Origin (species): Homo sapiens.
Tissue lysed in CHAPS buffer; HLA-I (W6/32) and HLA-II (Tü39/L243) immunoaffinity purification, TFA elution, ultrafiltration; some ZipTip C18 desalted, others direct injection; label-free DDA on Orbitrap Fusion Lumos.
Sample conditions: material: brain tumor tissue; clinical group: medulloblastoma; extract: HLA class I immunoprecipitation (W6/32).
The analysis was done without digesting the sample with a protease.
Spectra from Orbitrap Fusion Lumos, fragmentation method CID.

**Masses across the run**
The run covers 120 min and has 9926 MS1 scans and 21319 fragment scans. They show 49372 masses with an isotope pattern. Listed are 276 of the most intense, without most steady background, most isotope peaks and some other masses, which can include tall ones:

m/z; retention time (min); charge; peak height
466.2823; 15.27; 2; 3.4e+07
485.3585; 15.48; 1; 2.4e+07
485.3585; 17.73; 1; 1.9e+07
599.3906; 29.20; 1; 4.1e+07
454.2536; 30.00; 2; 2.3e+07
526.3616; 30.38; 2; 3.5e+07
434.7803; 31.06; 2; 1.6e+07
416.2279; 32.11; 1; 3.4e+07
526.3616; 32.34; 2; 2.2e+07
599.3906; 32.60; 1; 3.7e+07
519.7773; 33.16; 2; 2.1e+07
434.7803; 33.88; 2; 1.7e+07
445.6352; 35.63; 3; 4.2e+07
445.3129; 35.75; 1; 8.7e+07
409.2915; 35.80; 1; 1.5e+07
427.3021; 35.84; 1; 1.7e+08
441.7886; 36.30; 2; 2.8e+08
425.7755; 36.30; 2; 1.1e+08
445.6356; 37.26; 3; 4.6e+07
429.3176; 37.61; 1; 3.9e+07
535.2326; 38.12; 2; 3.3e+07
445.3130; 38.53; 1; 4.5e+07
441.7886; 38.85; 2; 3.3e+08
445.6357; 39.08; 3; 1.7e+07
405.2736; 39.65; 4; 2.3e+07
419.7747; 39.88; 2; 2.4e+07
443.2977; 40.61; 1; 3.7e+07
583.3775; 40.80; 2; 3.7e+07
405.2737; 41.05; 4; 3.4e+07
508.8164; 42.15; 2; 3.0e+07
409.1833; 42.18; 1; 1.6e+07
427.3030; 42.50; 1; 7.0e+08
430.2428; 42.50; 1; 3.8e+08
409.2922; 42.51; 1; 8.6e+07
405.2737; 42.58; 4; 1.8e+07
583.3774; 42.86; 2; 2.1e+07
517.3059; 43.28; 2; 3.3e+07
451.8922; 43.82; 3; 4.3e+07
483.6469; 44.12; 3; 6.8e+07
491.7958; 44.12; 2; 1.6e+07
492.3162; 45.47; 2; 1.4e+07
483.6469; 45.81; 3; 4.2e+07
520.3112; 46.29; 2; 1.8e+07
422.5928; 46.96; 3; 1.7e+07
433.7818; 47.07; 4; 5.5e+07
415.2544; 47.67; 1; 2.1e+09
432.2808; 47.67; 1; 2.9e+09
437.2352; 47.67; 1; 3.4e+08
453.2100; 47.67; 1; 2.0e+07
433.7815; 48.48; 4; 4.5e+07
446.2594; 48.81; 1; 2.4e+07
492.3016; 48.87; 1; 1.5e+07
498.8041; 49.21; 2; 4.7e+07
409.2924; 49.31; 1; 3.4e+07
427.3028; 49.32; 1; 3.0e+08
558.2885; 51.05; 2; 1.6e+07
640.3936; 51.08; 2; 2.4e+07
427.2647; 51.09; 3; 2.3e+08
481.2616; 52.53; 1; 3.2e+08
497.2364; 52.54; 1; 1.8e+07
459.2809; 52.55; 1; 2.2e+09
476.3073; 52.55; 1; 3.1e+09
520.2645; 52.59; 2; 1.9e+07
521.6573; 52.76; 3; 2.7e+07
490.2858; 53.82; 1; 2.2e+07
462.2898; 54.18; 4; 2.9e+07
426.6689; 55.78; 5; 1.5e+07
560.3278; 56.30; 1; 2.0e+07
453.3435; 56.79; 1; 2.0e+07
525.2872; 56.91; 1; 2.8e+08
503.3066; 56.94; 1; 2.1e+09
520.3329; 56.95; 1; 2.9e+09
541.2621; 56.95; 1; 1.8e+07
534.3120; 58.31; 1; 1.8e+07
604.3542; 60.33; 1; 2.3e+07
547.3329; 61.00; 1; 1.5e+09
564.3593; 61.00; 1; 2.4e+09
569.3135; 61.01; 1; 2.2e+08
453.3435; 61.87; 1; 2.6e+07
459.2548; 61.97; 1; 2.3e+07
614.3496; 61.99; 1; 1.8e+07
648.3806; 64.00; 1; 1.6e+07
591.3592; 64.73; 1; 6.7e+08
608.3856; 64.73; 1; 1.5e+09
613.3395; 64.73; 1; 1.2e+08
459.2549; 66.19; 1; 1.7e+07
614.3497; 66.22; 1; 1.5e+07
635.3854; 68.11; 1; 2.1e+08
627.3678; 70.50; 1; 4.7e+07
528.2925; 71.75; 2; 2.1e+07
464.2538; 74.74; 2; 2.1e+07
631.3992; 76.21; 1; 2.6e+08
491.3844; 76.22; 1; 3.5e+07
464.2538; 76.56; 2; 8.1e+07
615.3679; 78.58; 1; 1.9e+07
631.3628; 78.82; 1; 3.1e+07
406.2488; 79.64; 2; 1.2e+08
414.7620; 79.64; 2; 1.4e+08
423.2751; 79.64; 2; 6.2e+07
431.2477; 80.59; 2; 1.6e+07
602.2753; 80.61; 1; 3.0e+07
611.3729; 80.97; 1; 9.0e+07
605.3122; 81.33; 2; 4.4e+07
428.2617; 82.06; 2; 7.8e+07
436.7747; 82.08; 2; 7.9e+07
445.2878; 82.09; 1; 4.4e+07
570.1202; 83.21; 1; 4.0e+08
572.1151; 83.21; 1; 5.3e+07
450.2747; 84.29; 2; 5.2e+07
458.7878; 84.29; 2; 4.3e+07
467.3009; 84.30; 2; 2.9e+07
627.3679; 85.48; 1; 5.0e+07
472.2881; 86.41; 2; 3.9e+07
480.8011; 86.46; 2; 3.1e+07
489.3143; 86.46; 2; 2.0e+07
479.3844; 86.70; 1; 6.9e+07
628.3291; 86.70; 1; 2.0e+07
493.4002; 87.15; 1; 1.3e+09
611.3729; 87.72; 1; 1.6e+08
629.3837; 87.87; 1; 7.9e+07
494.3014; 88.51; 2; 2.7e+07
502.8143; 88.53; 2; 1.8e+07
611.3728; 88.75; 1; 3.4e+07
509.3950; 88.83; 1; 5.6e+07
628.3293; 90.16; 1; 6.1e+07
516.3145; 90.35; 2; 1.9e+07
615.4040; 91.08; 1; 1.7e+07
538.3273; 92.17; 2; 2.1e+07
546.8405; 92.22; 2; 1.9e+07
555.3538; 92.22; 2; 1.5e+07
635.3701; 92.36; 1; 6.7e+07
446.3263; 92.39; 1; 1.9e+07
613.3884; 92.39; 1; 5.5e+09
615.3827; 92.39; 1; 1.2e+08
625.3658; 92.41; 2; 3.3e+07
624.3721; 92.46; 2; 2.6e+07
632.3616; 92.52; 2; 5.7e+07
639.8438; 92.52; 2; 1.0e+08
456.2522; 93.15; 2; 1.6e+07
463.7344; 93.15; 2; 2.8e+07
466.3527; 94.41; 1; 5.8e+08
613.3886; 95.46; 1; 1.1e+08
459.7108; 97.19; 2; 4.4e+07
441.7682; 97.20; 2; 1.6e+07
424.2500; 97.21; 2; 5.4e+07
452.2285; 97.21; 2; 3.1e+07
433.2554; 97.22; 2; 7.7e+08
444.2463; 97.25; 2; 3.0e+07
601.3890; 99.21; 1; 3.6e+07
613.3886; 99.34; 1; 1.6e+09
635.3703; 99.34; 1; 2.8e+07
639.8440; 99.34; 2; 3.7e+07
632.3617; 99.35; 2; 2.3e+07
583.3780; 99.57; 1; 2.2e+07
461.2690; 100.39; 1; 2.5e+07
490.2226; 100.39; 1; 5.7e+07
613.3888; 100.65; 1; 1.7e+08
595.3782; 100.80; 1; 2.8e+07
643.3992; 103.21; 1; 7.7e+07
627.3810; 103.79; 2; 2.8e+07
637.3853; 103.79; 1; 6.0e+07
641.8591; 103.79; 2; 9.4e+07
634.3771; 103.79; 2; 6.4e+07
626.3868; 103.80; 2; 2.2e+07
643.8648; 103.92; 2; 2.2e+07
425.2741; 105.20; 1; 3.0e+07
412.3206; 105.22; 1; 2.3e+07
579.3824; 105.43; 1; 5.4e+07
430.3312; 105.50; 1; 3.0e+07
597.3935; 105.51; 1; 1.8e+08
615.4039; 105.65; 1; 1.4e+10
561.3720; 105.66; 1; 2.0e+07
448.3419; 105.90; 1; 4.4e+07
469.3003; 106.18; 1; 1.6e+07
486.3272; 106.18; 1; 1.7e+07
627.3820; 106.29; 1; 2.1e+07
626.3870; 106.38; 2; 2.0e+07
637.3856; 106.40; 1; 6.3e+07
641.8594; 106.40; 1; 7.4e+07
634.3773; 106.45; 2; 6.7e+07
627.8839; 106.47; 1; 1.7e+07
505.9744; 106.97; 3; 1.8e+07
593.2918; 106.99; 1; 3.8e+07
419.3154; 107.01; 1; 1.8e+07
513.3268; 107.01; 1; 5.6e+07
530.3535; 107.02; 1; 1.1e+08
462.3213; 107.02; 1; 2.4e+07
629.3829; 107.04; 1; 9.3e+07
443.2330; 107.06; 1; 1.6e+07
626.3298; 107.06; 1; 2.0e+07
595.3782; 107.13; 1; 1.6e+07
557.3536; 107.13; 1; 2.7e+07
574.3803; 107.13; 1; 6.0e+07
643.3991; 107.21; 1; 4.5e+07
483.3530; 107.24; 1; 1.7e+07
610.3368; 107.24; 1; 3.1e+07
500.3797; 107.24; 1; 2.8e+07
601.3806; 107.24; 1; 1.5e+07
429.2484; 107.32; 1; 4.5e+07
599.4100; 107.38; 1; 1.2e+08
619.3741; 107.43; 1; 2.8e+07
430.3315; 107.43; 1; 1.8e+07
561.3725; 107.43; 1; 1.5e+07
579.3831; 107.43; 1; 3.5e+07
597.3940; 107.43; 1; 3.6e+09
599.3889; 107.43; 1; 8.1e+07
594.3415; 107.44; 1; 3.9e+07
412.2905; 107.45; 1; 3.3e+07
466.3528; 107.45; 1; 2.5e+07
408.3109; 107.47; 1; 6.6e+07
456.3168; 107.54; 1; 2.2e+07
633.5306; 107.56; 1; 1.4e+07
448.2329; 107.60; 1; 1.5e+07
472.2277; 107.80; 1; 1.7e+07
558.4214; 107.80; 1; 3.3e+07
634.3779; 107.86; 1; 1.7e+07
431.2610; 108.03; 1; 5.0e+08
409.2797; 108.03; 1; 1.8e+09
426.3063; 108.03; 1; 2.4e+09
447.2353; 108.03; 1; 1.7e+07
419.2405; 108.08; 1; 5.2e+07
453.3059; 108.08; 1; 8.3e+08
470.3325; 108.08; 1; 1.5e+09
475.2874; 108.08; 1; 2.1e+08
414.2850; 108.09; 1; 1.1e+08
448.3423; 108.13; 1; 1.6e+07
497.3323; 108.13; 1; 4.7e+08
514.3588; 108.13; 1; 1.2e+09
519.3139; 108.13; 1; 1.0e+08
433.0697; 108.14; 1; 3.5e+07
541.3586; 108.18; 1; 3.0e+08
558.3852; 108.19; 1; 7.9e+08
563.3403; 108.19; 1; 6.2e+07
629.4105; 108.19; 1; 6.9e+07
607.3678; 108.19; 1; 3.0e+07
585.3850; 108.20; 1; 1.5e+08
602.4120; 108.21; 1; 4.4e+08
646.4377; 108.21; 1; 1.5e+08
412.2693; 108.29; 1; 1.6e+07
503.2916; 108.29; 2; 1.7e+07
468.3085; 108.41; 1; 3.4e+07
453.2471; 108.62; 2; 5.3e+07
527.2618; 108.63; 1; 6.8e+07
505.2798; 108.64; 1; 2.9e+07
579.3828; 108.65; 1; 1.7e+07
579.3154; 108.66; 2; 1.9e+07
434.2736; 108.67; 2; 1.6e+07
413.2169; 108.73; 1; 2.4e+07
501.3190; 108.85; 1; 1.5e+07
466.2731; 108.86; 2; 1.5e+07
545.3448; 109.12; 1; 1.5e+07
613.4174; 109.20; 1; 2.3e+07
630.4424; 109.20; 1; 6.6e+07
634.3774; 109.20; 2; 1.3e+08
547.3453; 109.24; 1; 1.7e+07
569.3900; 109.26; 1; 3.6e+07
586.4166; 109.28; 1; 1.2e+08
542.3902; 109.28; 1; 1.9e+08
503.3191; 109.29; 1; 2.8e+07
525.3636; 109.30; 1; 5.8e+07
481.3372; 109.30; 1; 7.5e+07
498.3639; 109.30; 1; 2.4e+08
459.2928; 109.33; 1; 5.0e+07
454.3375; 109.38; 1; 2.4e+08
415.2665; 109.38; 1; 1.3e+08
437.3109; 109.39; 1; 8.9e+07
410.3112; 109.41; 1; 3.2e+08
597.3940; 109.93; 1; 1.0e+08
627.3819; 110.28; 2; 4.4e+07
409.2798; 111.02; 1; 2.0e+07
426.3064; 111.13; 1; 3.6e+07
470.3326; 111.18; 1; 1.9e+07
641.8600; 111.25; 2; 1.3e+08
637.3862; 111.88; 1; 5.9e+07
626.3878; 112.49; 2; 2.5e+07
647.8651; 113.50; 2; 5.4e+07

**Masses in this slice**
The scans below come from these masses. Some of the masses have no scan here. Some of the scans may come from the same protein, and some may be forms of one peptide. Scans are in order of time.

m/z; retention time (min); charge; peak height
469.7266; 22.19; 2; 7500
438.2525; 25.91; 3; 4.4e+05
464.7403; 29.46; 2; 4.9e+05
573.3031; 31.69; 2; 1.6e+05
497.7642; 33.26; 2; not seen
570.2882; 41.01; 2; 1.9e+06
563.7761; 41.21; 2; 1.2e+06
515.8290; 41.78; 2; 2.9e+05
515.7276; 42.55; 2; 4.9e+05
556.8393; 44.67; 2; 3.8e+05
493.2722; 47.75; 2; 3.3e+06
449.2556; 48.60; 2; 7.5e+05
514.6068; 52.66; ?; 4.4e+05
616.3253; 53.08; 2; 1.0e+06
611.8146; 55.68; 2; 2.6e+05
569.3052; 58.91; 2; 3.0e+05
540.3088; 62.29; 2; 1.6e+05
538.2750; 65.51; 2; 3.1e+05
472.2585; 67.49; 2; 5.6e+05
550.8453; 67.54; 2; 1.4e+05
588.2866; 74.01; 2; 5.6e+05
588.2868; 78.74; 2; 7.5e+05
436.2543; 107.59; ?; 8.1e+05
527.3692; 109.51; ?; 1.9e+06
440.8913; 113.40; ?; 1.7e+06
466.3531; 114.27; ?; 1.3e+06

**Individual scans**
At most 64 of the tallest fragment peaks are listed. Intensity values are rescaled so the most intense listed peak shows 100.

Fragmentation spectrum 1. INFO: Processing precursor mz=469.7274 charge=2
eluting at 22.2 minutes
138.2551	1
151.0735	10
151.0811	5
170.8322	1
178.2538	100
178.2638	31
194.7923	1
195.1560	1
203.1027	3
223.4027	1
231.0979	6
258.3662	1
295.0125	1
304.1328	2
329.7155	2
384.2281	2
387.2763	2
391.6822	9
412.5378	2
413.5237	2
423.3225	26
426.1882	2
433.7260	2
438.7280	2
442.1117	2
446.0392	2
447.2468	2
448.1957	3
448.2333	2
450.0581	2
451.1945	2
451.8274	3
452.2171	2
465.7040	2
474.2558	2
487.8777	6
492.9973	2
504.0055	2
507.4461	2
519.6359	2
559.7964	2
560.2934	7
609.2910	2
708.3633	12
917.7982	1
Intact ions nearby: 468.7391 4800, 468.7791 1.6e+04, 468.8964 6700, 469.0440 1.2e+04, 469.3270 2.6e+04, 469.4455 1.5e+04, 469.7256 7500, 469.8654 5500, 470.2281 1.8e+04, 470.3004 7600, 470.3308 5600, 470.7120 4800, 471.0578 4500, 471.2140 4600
Peak labels: no ion series assigned
Interpretation: not identified

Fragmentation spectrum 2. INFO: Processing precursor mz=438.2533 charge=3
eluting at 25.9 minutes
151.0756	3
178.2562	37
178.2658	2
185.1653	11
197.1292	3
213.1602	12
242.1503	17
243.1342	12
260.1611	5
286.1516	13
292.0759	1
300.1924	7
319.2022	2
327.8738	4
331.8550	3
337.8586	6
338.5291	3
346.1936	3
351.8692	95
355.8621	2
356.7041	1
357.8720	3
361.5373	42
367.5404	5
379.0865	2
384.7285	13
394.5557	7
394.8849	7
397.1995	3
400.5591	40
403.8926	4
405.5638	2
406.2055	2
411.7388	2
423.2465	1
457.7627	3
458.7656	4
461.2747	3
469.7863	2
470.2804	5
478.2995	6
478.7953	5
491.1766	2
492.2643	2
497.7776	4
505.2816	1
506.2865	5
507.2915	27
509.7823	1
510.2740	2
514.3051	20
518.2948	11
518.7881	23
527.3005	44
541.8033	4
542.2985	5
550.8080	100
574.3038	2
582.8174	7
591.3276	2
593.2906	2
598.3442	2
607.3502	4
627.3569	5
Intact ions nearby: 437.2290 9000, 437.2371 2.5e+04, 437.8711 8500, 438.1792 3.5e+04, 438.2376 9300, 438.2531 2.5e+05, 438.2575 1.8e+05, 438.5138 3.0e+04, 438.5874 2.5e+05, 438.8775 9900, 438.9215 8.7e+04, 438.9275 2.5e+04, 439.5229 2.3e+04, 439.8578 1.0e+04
Peak labels: 242.1503 is y2-H2O+, 243.1342 is y2-NH3+, 260.1611 is y2+, 286.1516 is b2+, 411.7388 is b6-NH3++, 457.7627 is y7++, 461.2747 is b7-NH3++, 469.7863 is b7++, 514.3051 is y8++, 518.2948 is b8-H2O++, 518.7881 is b8-NH3++, 527.3005 is b8++, 582.8174 is b9-NH3++, 591.3276 is b9++
Interpretation: RELRRQVDQL
Match confidence: near certain, 99%
Next best: none found
Source protein: Vimentin (VIM, P08670)

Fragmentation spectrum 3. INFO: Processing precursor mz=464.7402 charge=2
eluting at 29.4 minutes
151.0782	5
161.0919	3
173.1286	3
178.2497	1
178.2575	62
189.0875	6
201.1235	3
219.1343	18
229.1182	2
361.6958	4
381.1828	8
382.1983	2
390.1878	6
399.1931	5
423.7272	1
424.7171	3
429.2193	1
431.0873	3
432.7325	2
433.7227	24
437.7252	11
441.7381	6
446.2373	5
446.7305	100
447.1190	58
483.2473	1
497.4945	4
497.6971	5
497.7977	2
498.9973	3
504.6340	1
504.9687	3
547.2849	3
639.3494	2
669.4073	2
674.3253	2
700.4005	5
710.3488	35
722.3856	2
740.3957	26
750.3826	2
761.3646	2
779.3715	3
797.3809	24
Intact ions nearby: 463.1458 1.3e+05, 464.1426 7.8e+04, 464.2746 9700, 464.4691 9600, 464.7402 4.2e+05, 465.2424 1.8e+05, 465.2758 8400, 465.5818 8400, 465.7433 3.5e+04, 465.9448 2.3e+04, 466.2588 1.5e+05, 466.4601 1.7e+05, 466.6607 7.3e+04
Peak labels: 161.0919 is a2+, 189.0875 is b2+, 201.1235 is y2-H2O+, 219.1343 is y2+, 361.6958 is y6-H2O++, 382.1983 is y3+, 390.1878 is b7-H2O++, 399.1931 is b7++, 446.2373 is b4+, 483.2473 is y4+, 547.2849 is b5+, 639.3494 is y5+, 710.3488 is b6+, 722.3856 is y6-H2O+, 740.3957 is y6+, 779.3715 is b7-H2O+, 797.3809 is b7+
Interpretation: TSTRTYSL
Match confidence: near certain, 99%
Next best: none found
Source protein: Vimentin (VIM, P08670)

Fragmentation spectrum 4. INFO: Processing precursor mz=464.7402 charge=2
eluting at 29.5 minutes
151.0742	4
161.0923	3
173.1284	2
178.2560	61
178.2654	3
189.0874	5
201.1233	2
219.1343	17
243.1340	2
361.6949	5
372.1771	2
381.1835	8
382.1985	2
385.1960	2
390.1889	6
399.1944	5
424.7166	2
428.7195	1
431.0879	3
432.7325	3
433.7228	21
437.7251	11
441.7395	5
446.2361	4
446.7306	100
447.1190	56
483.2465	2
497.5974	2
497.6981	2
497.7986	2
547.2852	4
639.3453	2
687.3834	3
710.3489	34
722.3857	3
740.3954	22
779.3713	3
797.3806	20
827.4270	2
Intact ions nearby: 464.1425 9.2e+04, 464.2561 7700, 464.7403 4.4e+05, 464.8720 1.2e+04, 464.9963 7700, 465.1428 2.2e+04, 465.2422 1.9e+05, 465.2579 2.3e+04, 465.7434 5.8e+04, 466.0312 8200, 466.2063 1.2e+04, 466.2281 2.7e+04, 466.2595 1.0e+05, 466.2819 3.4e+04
Same precursor as scan 3 and at about the same time. The peaks in common include that scan's b6+, b7+, b7++, y2+, y3+, y4+, y5+ and y6+.
Peak labels: 161.0923 is a2+, 189.0874 is b2+, 201.1233 is y2-H2O+, 219.1343 is y2+, 361.6949 is y6-H2O++, 382.1985 is y3+, 390.1889 is b7-H2O++, 399.1944 is b7++, 446.2361 is b4+, 483.2465 is y4+, 547.2852 is b5+, 639.3453 is y5+, 710.3489 is b6+, 722.3857 is y6-H2O+, 740.3954 is y6+, 779.3713 is b7-H2O+, 797.3806 is b7+, 827.4270 is y7+
Interpretation: TSTRTYSL
Match confidence: near certain, 99%
Next best: none found
Source protein: Vimentin (VIM, P08670)

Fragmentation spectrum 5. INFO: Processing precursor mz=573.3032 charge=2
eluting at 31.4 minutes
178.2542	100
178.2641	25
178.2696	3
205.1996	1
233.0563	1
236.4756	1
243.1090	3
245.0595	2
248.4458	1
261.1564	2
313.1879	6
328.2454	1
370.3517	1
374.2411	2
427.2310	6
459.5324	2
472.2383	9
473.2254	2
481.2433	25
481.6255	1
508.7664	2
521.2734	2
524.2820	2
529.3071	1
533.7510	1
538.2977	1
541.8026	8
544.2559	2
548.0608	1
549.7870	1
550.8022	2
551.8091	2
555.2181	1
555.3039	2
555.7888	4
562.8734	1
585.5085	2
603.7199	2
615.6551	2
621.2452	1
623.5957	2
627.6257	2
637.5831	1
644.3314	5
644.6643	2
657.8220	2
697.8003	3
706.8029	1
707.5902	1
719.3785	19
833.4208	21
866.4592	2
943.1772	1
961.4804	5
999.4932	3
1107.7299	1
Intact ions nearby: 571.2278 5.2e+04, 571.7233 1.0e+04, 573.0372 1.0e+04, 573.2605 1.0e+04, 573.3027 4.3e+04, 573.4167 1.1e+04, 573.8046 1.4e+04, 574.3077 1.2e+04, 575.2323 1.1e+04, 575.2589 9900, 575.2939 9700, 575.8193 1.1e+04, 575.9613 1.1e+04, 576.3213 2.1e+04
Peak labels: 261.1564 is y2+, 313.1879 is b3+, 374.2411 is y3+, 427.2310 is b4+, 472.2383 is y8-H2O++, 481.2433 is y8++, 521.2734 is y4+, 524.2820 is b5+, 719.3785 is y6+, 833.4208 is y7+, 961.4804 is y8+, 999.4932 is b9+
Interpretation: AIQNPTM(+15.99)INK
Match confidence: near certain, 99%
Next best: none found
Source protein: Transcription factor Sp2 (SP2, Q02086)

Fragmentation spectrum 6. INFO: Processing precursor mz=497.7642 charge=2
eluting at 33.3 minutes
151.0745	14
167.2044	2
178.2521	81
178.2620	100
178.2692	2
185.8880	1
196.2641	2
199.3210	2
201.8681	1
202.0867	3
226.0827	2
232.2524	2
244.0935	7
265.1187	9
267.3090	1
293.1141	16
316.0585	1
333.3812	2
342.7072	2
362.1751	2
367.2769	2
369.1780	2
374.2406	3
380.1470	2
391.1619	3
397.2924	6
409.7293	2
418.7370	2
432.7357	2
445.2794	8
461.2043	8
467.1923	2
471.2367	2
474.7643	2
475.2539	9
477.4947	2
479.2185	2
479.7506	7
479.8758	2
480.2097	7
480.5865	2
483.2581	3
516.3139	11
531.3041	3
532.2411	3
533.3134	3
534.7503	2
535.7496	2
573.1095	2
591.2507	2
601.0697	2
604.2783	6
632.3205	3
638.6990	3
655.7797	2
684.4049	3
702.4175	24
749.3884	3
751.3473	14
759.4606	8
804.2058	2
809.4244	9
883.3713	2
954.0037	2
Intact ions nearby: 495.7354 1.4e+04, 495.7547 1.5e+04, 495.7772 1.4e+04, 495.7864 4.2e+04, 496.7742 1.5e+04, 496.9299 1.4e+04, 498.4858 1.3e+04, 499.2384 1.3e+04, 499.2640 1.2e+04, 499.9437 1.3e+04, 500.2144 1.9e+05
Peak labels: 265.1187 is a2+, 293.1141 is b2+, 342.7072 is y7-H2O++, 374.2406 is y3+, 380.1470 is b3+, 445.2794 is y4+, 461.2043 is b4-H2O+, 479.2185 is b4+, 516.3139 is y5+, 532.2411 is b5-H2O+, 684.4049 is y7-H2O+, 702.4175 is y7+, 749.3884 is b7+
Interpretation: YESVAAKNL
Match confidence: near certain, 99%
Next best: none found
Source protein: Vimentin (VIM, P08670)

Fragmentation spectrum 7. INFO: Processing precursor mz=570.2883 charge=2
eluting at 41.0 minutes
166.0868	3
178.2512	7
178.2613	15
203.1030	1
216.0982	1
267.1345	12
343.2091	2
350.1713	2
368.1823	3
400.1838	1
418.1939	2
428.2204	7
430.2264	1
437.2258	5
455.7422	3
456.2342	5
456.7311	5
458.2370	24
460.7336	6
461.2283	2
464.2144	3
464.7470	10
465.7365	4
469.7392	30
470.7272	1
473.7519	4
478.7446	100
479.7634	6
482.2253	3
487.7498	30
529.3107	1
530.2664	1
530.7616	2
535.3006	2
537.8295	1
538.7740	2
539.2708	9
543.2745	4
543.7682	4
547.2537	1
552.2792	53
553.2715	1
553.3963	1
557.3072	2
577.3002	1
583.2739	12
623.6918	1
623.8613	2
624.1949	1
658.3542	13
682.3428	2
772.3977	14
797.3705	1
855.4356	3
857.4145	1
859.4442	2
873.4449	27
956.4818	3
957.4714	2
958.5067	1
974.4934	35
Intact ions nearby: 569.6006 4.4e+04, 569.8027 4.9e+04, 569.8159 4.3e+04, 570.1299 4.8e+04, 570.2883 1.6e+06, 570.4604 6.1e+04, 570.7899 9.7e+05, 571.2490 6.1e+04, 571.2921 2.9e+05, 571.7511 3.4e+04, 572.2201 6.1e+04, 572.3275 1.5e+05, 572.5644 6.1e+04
Peak labels: 166.0868 is y1+, 203.1030 is int TT, 216.0982 is int TN, 267.1345 is y2+, 343.2091 is b3+, 350.1713 is y3-H2O+, 368.1823 is y3+, 418.1939 is int TNTT, 428.2204 is b8-H2O++, 437.2258 is b8++, 458.2370 is b4+, 464.2144 is y4-H2O+, 478.7446 is b9-H2O++, 482.2253 is y4+, 487.7498 is b9++, 529.3107 is a5+, 557.3072 is b5+, 583.2739 is y5+, 658.3542 is b6+, 682.3428 is y6+, 772.3977 is b7+, 797.3705 is y7+, 855.4356 is b8-H2O+, 873.4449 is b8+, 956.4818 is b9-H2O+, 957.4714 is b9-NH3+, 974.4934 is b9+
Interpretation: RSVDVTNTTF
Match confidence: near certain, 99%
Next best: none found
Source protein: Coatomer subunit epsilon (COPE, O14579)

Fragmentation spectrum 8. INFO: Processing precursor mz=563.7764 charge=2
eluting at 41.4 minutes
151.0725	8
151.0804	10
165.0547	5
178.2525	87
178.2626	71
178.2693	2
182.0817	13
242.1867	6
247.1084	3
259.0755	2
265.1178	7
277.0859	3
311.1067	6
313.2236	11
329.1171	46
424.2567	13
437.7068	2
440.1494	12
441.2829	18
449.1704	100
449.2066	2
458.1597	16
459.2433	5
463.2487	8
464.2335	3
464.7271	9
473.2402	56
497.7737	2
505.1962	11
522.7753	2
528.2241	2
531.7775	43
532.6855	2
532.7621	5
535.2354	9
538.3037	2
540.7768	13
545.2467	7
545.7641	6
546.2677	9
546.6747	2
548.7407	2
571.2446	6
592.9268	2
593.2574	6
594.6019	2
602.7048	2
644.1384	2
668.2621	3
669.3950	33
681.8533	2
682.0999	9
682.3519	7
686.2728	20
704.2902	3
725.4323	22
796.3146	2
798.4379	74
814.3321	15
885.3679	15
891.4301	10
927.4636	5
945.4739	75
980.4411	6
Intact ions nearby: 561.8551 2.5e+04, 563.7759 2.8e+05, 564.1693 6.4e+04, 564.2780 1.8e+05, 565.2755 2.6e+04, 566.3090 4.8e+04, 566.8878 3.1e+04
Peak labels: 182.0817 is y1+, 242.1867 is b2+, 259.0755 is int EM(+15.99)-H2O, 265.1178 is y2-CH4SO+, 277.0859 is int EM(+15.99), 311.1067 is y2-H2O+, 313.2236 is b3+, 329.1171 is y2+, 424.2567 is b4-NH3+, 440.1494 is y3-H2O+, 441.2829 is b4+, 458.1597 is y3+, 464.2335 is b8-H2O++, 464.7271 is b8-NH3++, 473.2402 is b8++, 505.1962 is int DLEM(+15.99), 531.7775 is parent-CH4SO++, 538.3037 is b5-H2O+, 571.2446 is y4+, 668.2621 is y5-H2O+, 669.3950 is b6+, 686.2728 is y5+, 796.3146 is y6-H2O+, 798.4379 is b7+, 814.3321 is y6+, 885.3679 is y7+, 927.4636 is b8-H2O+, 945.4739 is b8+, 980.4411 is y8-H2O+
Interpretation: KIAQDLEM(+15.99)Y
Match confidence: near certain, 99%
Next best: none found
Source protein: Moesin (MSN, P26038) (or a close relative)

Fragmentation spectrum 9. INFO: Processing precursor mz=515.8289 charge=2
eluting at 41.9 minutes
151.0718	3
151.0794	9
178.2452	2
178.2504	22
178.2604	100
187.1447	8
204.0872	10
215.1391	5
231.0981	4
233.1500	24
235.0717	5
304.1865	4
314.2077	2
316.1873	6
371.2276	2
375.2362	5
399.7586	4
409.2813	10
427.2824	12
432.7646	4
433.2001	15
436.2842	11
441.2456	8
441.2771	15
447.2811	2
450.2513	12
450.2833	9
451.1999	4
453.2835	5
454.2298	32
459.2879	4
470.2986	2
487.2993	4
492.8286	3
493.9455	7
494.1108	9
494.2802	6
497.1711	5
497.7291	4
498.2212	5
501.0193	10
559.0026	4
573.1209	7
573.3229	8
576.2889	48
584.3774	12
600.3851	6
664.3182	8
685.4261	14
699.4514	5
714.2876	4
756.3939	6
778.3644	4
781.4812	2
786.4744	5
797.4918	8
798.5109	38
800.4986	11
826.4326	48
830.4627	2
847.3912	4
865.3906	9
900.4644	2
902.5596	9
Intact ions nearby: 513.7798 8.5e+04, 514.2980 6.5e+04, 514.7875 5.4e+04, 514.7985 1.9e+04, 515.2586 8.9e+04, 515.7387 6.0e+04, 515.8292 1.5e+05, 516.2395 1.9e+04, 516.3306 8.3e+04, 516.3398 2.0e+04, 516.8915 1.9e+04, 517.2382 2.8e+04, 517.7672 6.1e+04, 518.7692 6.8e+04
Peak labels: 215.1391 is y2-H2O+, 233.1500 is y2+, 399.7586 is b7++, 441.2771 is b8-H2O++, 447.2811 is y4+, 450.2833 is b8++, 584.3774 is b5+, 685.4261 is b6+, 781.4812 is b7-NH3+, 798.5109 is b7+, 902.5596 is y8+
Interpretation: KEKVVTITL
Match confidence: very likely, 90%
Next best: KKTEVVITL [long shot, 5%]
Different peptides fit this precursor.
Source protein: Inter-alpha-trypsin inhibitor heavy chain H2 (ITIH2, P19823)
Another precursor seems to contribute: TETVLRQAI, charge 2, m/z 515.80; its peaks: 231.0981 is b2+, 487.2993 is y4+, 600.3851 is y5+, 699.4514 is y6+, 800.4986 is y7+

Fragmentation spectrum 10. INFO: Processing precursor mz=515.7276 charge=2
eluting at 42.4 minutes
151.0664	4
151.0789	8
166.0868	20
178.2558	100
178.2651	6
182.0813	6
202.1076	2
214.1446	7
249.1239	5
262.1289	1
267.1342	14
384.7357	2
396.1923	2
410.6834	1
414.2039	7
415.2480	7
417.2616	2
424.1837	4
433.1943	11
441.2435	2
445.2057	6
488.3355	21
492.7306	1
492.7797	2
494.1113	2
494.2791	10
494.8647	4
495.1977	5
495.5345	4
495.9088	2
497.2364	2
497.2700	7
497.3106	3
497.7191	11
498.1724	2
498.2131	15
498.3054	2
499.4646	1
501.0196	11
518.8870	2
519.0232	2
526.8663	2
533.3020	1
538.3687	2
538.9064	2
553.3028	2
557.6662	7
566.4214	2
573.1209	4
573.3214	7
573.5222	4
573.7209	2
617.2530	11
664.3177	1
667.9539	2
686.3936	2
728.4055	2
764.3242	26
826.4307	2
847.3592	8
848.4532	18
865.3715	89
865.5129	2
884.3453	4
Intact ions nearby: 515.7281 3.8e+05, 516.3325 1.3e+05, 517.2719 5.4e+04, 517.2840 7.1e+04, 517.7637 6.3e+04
Peak labels: 166.0868 is y1+, 249.1239 is y2-H2O+, 267.1342 is y2+, 396.1923 is y3-H2O+, 414.2039 is y3+, 424.1837 is b8-H2O++, 433.1943 is b8++, 445.2057 is b4+, 617.2530 is b6+, 764.3242 is b7+, 847.3592 is b8-H2O+, 865.3715 is b8+, 884.3453 is y8-H2O+
Interpretation: KSNDGDFTF
Match confidence: near certain, 98%
Next best: none found
Source protein: E3 SUMO-protein ligase RanBP2 (RANBP2, P49792)

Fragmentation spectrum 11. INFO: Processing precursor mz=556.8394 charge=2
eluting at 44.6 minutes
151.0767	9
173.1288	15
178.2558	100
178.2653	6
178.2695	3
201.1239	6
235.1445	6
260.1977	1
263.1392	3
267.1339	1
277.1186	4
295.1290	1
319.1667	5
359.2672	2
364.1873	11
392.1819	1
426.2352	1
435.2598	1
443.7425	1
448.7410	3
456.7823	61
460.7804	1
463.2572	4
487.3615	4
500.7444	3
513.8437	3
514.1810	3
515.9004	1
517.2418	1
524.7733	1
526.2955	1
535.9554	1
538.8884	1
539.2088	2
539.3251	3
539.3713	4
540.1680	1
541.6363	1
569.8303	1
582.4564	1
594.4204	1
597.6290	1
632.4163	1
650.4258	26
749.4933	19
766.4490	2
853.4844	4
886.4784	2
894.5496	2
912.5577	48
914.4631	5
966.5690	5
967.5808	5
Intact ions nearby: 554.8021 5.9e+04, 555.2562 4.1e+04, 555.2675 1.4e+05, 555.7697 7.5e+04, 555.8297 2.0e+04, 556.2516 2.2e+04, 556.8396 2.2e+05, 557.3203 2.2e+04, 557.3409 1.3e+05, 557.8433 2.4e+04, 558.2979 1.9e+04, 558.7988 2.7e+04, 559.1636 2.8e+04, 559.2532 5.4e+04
Peak labels: 173.1288 is a2+, 201.1239 is b2+, 235.1445 is int YV-CO, 260.1977 is y2+, 263.1392 is int YV, 359.2672 is y3+, 364.1873 is b3+, 435.2598 is a4+, 456.7823 is y7++, 463.2572 is b4+, 487.3615 is y4+, 650.4258 is y5+, 749.4933 is y6+, 853.4844 is b7+, 912.5577 is y7+, 966.5690 is b8+, 967.5808 is b8+ iso1
Interpretation: SIYVYKVLK
Match confidence: near certain, 99%
Next best: none found
Source protein: Histone H2B type 1-J (H2BC11, P06899) (or a close relative)

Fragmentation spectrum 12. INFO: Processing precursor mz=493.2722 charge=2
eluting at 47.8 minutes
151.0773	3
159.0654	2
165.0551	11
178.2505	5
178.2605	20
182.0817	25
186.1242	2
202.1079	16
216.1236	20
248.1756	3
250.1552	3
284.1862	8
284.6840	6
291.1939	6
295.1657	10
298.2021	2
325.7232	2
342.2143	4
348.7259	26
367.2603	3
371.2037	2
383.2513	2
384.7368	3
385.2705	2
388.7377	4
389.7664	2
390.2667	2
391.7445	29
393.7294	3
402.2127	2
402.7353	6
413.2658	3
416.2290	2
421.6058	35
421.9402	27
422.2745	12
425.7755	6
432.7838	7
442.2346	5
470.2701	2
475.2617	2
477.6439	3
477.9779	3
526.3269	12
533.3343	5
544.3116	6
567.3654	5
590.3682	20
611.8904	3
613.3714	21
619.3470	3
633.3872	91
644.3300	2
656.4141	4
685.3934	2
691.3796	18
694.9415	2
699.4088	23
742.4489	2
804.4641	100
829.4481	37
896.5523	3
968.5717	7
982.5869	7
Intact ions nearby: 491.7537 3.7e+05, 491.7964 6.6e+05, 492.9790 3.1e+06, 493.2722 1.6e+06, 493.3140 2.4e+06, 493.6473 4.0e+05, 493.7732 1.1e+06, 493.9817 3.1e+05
Peak labels: 182.0817 is y1+, 186.1242 is a3+, 295.1657 is y2+, 342.2143 is b4+, 393.7294 is b8-H2O++, 402.7353 is b8++, 442.2346 is y3+, 544.3116 is b6+, 644.3300 is y5+, 691.3796 is b7+, 804.4641 is b8+, 829.4481 is y7+
Interpretation: GVGKTTFLY
Match confidence: near certain, 99%
Next best: none found
Source protein: Ras-related protein Rab-27B (RAB27B, O00194)

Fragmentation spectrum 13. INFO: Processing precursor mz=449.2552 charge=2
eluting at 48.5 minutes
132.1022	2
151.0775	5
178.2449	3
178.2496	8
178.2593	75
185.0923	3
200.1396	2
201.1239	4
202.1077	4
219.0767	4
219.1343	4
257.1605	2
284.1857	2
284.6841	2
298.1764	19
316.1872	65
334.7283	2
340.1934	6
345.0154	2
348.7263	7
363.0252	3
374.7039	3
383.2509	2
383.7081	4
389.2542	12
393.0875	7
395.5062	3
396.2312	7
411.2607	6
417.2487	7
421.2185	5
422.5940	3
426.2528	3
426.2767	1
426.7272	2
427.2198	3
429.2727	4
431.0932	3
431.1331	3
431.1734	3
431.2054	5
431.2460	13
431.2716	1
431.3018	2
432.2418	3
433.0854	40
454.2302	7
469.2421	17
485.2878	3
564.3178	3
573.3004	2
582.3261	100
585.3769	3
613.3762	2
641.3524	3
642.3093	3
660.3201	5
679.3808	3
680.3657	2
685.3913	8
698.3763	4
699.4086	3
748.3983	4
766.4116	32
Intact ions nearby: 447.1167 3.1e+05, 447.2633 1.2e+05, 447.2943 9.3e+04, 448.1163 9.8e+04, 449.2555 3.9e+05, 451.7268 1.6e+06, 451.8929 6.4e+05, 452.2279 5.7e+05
Peak labels: 132.1022 is y1+, 185.0923 is int PS, 200.1396 is b2+, 201.1239 is y2-H2O+, 219.1343 is y2+, 257.1605 is b3+, 298.1764 is y3-H2O+, 316.1872 is y3+, 340.1934 is b7++, 374.7039 is b8-H2O++, 383.7081 is b8++, 411.2607 is y4-H2O+, 429.2727 is y4+, 469.2421 is b5+, 564.3178 is b6-H2O+, 582.3261 is b6+, 641.3524 is y6+, 679.3808 is b7+, 680.3657 is y7-H2O+, 698.3763 is y7+, 748.3983 is b8-H2O+, 766.4116 is b8+
Interpretation: KAGPDLPSL
Match confidence: near certain, 99%
Next best: none found
Source protein: Cdc42 effector protein 4 (CDC42EP4, Q9H3Q1)

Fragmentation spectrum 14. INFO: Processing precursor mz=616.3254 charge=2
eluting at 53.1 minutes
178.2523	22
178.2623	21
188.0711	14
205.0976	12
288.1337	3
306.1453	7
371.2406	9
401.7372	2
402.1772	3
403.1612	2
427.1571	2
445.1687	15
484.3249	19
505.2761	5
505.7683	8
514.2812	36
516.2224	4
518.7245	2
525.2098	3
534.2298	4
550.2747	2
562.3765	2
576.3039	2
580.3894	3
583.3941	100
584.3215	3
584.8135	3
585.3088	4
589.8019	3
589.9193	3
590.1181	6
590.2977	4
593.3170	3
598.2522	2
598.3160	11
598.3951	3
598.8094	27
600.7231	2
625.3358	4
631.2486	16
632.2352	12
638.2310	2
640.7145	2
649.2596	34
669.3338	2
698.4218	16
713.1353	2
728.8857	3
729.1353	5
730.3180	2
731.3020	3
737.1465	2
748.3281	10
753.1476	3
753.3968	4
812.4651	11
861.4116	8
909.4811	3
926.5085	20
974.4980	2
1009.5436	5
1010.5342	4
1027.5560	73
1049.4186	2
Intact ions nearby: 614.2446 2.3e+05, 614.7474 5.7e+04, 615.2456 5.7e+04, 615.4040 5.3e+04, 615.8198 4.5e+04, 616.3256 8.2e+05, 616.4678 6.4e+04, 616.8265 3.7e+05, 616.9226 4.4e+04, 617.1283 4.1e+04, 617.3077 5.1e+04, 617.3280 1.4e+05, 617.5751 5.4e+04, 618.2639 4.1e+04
Peak labels: 205.0976 is y1+, 288.1337 is y2-H2O+, 306.1453 is y2+, 371.2406 is b3+, 402.1772 is y3-H2O+, 403.1612 is y3-NH3+, 445.1687 is int DNNT, 484.3249 is b4+, 505.2761 is b9-H2O++, 505.7683 is b9-NH3++, 514.2812 is b9++, 516.2224 is y4-H2O+, 534.2298 is y4+, 583.3941 is b5+, 631.2486 is y5-H2O+, 632.2352 is y5-NH3+, 649.2596 is y5+, 698.4218 is b6+, 730.3180 is y6-H2O+, 731.3020 is y6-NH3+, 748.3281 is y6+, 812.4651 is b7+, 861.4116 is y7+, 909.4811 is b8-NH3+, 926.5085 is b8+, 974.4980 is y8+, 1009.5436 is b9-H2O+, 1010.5342 is b9-NH3+, 1027.5560 is b9+
Interpretation: RTILVDNNTW
Match confidence: near certain, 99%
Next best: none found
Source protein: Dolichyl-diphosphooligosaccharide--protein glycosyltransferase subunit STT3A (STT3A, P46977)

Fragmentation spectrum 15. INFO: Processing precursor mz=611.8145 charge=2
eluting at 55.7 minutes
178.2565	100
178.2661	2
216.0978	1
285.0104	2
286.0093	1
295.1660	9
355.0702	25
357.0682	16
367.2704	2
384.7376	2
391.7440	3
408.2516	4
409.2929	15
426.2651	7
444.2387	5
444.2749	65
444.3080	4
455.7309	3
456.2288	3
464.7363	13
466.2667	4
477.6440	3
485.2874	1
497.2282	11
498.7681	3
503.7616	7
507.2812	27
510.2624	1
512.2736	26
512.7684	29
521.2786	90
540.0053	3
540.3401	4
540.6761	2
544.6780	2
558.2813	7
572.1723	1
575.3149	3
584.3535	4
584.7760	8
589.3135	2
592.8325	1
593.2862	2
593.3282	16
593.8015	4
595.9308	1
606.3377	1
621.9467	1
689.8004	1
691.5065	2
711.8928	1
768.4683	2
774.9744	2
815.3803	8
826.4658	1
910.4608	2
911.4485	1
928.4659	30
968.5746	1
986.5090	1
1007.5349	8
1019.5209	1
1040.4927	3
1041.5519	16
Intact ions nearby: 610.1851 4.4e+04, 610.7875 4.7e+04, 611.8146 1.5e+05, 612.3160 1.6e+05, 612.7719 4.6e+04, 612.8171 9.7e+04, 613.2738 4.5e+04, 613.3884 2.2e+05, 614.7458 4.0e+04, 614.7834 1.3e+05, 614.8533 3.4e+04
Peak labels: 216.0978 is b2+, 295.1660 is y2+, 408.2516 is y3+, 455.7309 is b7-H2O++, 456.2288 is b7-NH3++, 464.7363 is b7++, 512.2736 is b8-H2O++, 512.7684 is b8-NH3++, 521.2786 is b8++, 558.2813 is b4+, 815.3803 is b6+, 910.4608 is b7-H2O+, 911.4485 is b7-NH3+, 928.4659 is b7+, 1007.5349 is y7+, 1041.5519 is b8+
Interpretation: SQWREQLLY
Match confidence: near certain, 99%
Next best: none found
Source protein: Protein SFI1 homolog (SFI1, A8K8P3)

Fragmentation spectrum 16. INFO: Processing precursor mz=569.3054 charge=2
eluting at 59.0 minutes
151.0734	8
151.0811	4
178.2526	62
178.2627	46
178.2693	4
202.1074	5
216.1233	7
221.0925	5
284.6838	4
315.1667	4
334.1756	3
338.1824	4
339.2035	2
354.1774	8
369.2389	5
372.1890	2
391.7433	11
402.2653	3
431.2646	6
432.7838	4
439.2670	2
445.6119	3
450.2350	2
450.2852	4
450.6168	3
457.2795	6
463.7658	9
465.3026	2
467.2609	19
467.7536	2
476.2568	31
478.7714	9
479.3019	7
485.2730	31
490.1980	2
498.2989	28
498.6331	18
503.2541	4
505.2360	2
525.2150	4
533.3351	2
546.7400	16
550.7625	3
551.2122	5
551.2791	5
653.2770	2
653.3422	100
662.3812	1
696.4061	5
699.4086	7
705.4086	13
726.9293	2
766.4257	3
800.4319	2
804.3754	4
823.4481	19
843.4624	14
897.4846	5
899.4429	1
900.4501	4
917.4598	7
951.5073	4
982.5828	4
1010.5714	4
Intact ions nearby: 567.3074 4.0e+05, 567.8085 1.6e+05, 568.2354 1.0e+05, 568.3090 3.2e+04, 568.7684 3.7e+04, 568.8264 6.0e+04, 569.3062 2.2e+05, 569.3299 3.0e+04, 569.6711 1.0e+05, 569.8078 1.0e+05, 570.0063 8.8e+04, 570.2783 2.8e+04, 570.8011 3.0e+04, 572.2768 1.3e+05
Peak labels: 315.1667 is b3+, 338.1824 is y2+, 339.2035 is int GLPA, 354.1774 is b4-H2O+, 372.1890 is b4+, 457.2795 is a5+, 467.2609 is b5-H2O+, 476.2568 is y8++, 478.7714 is b9++, 485.2730 is b5+, 653.3422 is y5+, 766.4257 is y6+, 800.4319 is b8+, 823.4481 is y7+, 951.5073 is y8+
Interpretation: SVQGLPAFRY
Match confidence: near certain, 99%
Next best: none found
Source protein: Lysosome membrane protein 2 (SCARB2, Q14108)

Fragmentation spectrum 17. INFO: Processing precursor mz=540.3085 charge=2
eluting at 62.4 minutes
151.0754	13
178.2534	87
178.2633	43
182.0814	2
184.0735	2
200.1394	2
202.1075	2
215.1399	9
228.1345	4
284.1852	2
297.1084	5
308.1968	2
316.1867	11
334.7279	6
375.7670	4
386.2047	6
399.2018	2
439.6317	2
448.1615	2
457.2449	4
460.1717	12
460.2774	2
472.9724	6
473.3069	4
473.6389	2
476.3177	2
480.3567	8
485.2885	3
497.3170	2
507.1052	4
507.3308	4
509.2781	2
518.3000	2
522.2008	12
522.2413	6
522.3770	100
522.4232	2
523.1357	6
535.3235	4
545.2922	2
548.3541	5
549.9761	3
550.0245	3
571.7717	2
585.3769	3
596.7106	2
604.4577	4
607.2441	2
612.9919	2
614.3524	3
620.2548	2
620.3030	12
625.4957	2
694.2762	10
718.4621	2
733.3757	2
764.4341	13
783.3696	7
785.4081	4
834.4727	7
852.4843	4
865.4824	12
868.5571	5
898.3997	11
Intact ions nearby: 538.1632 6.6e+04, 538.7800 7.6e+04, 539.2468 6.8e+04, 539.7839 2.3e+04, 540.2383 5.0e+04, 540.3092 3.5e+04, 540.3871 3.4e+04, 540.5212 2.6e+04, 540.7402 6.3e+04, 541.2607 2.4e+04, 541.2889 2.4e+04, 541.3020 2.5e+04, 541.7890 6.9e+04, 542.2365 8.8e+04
Peak labels: 200.1394 is a2+, 215.1399 is y2+, 228.1345 is b2+, 316.1867 is y3+, 507.3308 is a5+, 518.3000 is b5-NH3+, 535.3235 is b5+, 545.2922 is y5+, 764.4341 is b7+, 834.4727 is y8-H2O+, 852.4843 is y8+, 865.4824 is b8+
Interpretation: NIPPLTQTPV
Match confidence: very likely, 90%
Next best: none found
Source protein: Beta-casein (CSN2, P02666, Bos taurus), a common contaminant
Another precursor seems to contribute: SLGQSFYDY, charge 2, m/z 540.24; its peaks: 182.0814 is y1+, 297.1084 is y2+, 386.2047 is b4+, 460.1717 is y3+, 607.2441 is y4+, 620.3030 is b6+, 694.2762 is y5+, 783.3696 is b7+, 898.3997 is b8+

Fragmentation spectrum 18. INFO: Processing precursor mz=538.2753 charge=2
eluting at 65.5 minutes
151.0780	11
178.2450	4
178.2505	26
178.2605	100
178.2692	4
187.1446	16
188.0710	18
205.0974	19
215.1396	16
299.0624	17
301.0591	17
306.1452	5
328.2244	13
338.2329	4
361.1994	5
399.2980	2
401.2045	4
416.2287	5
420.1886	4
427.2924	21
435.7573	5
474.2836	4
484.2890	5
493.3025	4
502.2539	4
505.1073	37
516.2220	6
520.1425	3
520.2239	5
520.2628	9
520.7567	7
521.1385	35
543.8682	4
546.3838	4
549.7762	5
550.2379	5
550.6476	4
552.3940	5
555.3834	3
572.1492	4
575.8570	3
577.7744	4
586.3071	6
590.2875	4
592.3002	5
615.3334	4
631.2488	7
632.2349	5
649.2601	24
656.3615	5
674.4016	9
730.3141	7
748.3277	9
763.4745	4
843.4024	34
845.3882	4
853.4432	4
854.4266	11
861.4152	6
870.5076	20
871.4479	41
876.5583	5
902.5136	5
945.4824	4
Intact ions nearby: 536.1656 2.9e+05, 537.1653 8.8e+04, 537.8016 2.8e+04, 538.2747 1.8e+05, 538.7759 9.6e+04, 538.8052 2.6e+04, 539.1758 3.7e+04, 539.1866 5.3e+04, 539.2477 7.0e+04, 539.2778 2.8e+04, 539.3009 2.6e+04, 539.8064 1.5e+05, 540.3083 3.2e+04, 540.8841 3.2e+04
Against scan 14, this peptide measures about 156.10 Da lighter. Shared peaks include scan 14's y1+, y2+, y5+, y6+ and y7+. Moved by the same mass: scan 14's b3+ to 215.1396 (b2+ here), b4+ to 328.2244 (b3+ here), b5+ to 427.2924 (b4+ here), b7+ to 656.3615 (b6+ here), b9+ to 871.4479 (b8+ here).
Peak labels: 187.1446 is a2+, 205.0974 is y1+, 215.1396 is b2+, 306.1452 is y2+, 328.2244 is b3+, 399.2980 is a4+, 420.1886 is y3+, 427.2924 is b4+, 516.2220 is y4-H2O+, 631.2488 is y5-H2O+, 632.2349 is y5-NH3+, 649.2601 is y5+, 656.3615 is b6+, 730.3141 is y6-H2O+, 748.3277 is y6+, 843.4024 is y7-H2O+, 853.4432 is b8-H2O+, 854.4266 is b8-NH3+, 861.4152 is y7+, 871.4479 is b8+
Interpretation: TILVDNNTW
Match confidence: near certain, 99%
Next best: none found
Source protein: Dolichyl-diphosphooligosaccharide--protein glycosyltransferase subunit STT3A (STT3A, P46977)

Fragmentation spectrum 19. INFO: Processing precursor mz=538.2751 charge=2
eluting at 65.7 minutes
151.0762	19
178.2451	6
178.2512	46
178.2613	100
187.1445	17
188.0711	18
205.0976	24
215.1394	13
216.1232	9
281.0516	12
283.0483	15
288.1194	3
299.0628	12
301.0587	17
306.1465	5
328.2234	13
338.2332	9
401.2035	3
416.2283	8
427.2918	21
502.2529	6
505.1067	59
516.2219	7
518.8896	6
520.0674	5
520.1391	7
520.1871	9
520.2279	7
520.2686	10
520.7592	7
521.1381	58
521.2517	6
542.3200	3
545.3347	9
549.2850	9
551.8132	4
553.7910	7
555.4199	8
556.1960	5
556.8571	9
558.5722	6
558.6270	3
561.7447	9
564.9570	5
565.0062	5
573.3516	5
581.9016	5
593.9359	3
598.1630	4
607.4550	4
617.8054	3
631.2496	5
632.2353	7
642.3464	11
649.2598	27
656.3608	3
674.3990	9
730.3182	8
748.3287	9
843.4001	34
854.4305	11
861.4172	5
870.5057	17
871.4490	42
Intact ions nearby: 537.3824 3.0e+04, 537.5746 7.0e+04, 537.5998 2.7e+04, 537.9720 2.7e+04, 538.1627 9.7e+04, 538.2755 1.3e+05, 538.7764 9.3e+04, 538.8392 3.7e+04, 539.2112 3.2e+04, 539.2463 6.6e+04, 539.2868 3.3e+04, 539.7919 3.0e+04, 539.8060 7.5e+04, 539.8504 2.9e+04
The same precursor as scan 18 and at about the same time. Shared peaks include that scan's b4+, b6+, b8+, y1+, y2+, y5+, y6+ and y7+.
Peak labels: 187.1445 is a2+, 205.0976 is y1+, 215.1394 is b2+, 306.1465 is y2+, 328.2234 is b3+, 427.2918 is b4+, 516.2219 is y4-H2O+, 542.3200 is b5+, 631.2496 is y5-H2O+, 632.2353 is y5-NH3+, 649.2598 is y5+, 656.3608 is b6+, 730.3182 is y6-H2O+, 748.3287 is y6+, 843.4001 is y7-H2O+, 854.4305 is b8-NH3+, 861.4172 is y7+, 871.4490 is b8+
Interpretation: TILVDNNTW
Match confidence: near certain, 99%
Next best: none found
Source protein: Dolichyl-diphosphooligosaccharide--protein glycosyltransferase subunit STT3A (STT3A, P46977)

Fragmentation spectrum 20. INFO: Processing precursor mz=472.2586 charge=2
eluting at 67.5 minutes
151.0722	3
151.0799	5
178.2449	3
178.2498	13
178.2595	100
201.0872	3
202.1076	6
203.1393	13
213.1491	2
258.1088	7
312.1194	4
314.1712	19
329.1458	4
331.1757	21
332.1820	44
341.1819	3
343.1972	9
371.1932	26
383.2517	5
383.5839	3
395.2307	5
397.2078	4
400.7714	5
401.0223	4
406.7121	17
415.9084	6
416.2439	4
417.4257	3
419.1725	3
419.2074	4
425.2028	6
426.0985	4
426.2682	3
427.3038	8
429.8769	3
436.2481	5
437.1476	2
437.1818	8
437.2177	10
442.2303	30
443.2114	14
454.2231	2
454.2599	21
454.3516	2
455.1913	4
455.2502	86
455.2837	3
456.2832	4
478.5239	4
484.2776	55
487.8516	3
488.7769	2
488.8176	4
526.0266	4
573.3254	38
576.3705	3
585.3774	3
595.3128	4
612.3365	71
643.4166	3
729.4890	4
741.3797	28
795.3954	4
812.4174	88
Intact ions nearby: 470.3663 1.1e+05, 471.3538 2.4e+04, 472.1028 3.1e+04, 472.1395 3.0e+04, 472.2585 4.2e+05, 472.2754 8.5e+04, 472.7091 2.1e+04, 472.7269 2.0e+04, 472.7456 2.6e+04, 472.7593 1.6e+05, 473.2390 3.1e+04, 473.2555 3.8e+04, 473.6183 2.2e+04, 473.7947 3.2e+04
Peak labels: 201.0872 is b2+, 203.1393 is y2+, 258.1088 is b3+, 314.1712 is y3-H2O+, 329.1458 is int QEA, 332.1820 is y3+, 343.1972 is a4+, 371.1932 is b4+, 442.2303 is y4-H2O+, 443.2114 is y4-NH3+, 456.2832 is a5+, 484.2776 is b5+, 573.3254 is y5+, 595.3128 is b6-NH3+, 612.3365 is b6+, 741.3797 is b7+, 795.3954 is b8-NH3+, 812.4174 is b8+
Interpretation: AEGLLQEAL
Match confidence: near certain, 99%
Next best: none found
Source protein: Coatomer subunit epsilon (COPE, O14579)

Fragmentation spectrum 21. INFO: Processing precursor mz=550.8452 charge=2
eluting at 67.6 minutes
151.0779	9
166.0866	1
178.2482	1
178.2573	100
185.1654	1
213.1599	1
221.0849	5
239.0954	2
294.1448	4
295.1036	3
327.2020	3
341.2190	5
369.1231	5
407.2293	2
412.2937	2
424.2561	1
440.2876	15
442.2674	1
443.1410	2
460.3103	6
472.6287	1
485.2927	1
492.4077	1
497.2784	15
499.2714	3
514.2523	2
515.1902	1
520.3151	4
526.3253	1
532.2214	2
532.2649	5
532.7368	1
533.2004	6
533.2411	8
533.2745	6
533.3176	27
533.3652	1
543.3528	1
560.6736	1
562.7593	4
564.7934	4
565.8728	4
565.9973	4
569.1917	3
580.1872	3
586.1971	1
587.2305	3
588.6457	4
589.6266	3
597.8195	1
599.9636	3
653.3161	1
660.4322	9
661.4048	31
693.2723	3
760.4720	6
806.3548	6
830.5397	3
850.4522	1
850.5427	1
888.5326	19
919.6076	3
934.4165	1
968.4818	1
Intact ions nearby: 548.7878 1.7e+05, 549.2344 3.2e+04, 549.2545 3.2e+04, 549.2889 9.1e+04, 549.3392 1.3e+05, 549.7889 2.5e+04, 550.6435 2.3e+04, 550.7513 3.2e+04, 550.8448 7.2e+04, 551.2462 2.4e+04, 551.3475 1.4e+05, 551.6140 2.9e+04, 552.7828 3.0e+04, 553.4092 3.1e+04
Peak labels: 185.1654 is a2+, 213.1599 is b2+, 341.2190 is b4+, 412.2937 is a5+, 440.2876 is b5+, 460.3103 is b9++, 661.4048 is y5+, 760.4720 is y6+, 888.5326 is y8+, 919.6076 is b9+
Interpretation: VLGAVPRLLY
Match confidence: very likely, 90%
Next best: none found
Source protein: Armadillo repeat-containing protein 8 (ARMC8, Q8IUR7)

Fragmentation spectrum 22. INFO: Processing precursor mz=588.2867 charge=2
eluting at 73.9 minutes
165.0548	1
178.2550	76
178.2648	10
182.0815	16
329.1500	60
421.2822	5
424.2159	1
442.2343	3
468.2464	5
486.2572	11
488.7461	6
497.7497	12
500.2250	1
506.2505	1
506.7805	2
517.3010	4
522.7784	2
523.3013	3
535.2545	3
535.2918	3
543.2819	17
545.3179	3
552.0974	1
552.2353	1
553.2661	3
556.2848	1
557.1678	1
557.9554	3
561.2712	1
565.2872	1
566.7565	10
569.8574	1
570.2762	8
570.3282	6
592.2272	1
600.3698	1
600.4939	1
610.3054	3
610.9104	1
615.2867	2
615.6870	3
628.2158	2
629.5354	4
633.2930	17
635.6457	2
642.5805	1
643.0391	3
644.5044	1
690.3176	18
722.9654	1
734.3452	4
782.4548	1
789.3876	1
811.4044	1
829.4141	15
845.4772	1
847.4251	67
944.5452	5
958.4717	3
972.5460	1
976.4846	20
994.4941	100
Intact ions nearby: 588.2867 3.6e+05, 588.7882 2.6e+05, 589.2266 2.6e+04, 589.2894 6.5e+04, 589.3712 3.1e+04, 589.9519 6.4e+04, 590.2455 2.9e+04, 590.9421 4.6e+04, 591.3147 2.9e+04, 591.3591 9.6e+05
Peak labels: 182.0815 is y1+, 329.1500 is y2+, 442.2343 is y3+, 468.2464 is b5-H2O+, 486.2572 is b5+, 543.2819 is y4+, 556.2848 is parent-CH4SO++, 615.2867 is b6-H2O+, 633.2930 is b6+, 690.3176 is y5+, 734.3452 is b7+, 789.3876 is y6+, 829.4141 is b8-H2O+, 847.4251 is b8+, 976.4846 is b9-H2O+, 994.4941 is b9+
Interpretation: EVGTVM(+15.99)TLFY
Match confidence: near certain, 99%
Next best: none found
Source protein: 1-phosphatidylinositol 4,5-bisphosphate phosphodiesterase gamma-1 (PLCG1, P19174)

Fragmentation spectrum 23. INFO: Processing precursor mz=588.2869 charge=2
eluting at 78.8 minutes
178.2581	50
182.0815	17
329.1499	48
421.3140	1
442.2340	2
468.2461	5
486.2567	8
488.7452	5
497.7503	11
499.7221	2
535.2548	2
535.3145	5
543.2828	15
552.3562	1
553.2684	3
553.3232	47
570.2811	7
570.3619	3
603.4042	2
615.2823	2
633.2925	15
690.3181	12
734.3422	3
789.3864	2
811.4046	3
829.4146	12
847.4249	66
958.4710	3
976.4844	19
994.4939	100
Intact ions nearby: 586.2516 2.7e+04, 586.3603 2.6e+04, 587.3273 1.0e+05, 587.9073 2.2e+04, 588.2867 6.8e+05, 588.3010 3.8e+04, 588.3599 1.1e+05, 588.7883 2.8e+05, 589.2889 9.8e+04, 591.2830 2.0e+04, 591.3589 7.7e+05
Same precursor as scan 22, but 5 min later. The peaks in common include that scan's b8+, b9+, y1+, y2+, y3+, y4+, y5+ and y6+.
Peak labels: 182.0815 is y1+, 329.1499 is y2+, 442.2340 is y3+, 468.2461 is b5-H2O+, 486.2567 is b5+, 543.2828 is y4+, 615.2823 is b6-H2O+, 633.2925 is b6+, 690.3181 is y5+, 734.3422 is b7+, 789.3864 is y6+, 829.4146 is b8-H2O+, 847.4249 is b8+, 976.4844 is b9-H2O+, 994.4939 is b9+
Interpretation: EVGTVM(+15.99)TLFY
Match confidence: near certain, 99%
Next best: none found
Source protein: 1-phosphatidylinositol 4,5-bisphosphate phosphodiesterase gamma-1 (PLCG1, P19174)

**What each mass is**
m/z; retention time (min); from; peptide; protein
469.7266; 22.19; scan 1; unknown; -
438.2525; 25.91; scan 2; RELRRQVDQL; VIM
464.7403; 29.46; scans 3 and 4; TSTRTYSL; VIM
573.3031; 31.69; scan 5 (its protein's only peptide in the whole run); AIQNPTM(+15.99)INK; SP2 (rests on one peptide)
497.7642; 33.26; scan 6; YESVAAKNL; VIM
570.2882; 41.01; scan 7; RSVDVTNTTF; COPE
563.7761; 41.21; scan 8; KIAQDLEM(+15.99)Y; MSN (or a close relative)
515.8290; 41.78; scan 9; KEKVVTITL; ITIH2
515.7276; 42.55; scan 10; KSNDGDFTF; RANBP2
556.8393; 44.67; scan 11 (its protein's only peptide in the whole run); SIYVYKVLK; H2BC11 (or a close relative) (rests on one peptide)
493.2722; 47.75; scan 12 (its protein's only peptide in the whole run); GVGKTTFLY; RAB27B (rests on one peptide)
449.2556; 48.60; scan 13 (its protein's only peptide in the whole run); KAGPDLPSL; CDC42EP4 (rests on one peptide)
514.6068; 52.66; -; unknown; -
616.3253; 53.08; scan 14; RTILVDNNTW; STT3A
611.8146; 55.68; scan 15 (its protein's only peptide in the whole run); SQWREQLLY; SFI1 (rests on one peptide)
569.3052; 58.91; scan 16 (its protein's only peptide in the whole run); SVQGLPAFRY; SCARB2 (rests on one peptide)
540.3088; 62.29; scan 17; NIPPLTQTPV; CSN2 of Bos taurus, a contaminant
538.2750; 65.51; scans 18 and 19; TILVDNNTW; STT3A
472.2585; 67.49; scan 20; AEGLLQEAL; COPE
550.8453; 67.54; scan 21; VLGAVPRLLY; ARMC8
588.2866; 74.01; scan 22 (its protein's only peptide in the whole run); EVGTVM(+15.99)TLFY; PLCG1 (rests on one peptide)
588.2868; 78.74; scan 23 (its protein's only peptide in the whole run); EVGTVM(+15.99)TLFY; PLCG1 (rests on one peptide)
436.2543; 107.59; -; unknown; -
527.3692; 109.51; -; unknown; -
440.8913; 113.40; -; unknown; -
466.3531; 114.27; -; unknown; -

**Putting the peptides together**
- Scans 2, 3, 4 and 6: 3 peptides of Vimentin (VIM, P08670). These scans cover residues 33-40, 155-164 and 276-284 of its 466 residues.
- Scans 7 and 20: 2 peptides of Coatomer subunit epsilon (COPE, O14579). These scans cover residues 110-119 and 235-243 of its 308 residues.
- Scans 14, 18 and 19: 2 peptides of Dolichyl-diphosphooligosaccharide--protein glycosyltransferase subunit STT3A (STT3A, P46977). These scans cover residues 538-547 of its 705 residues.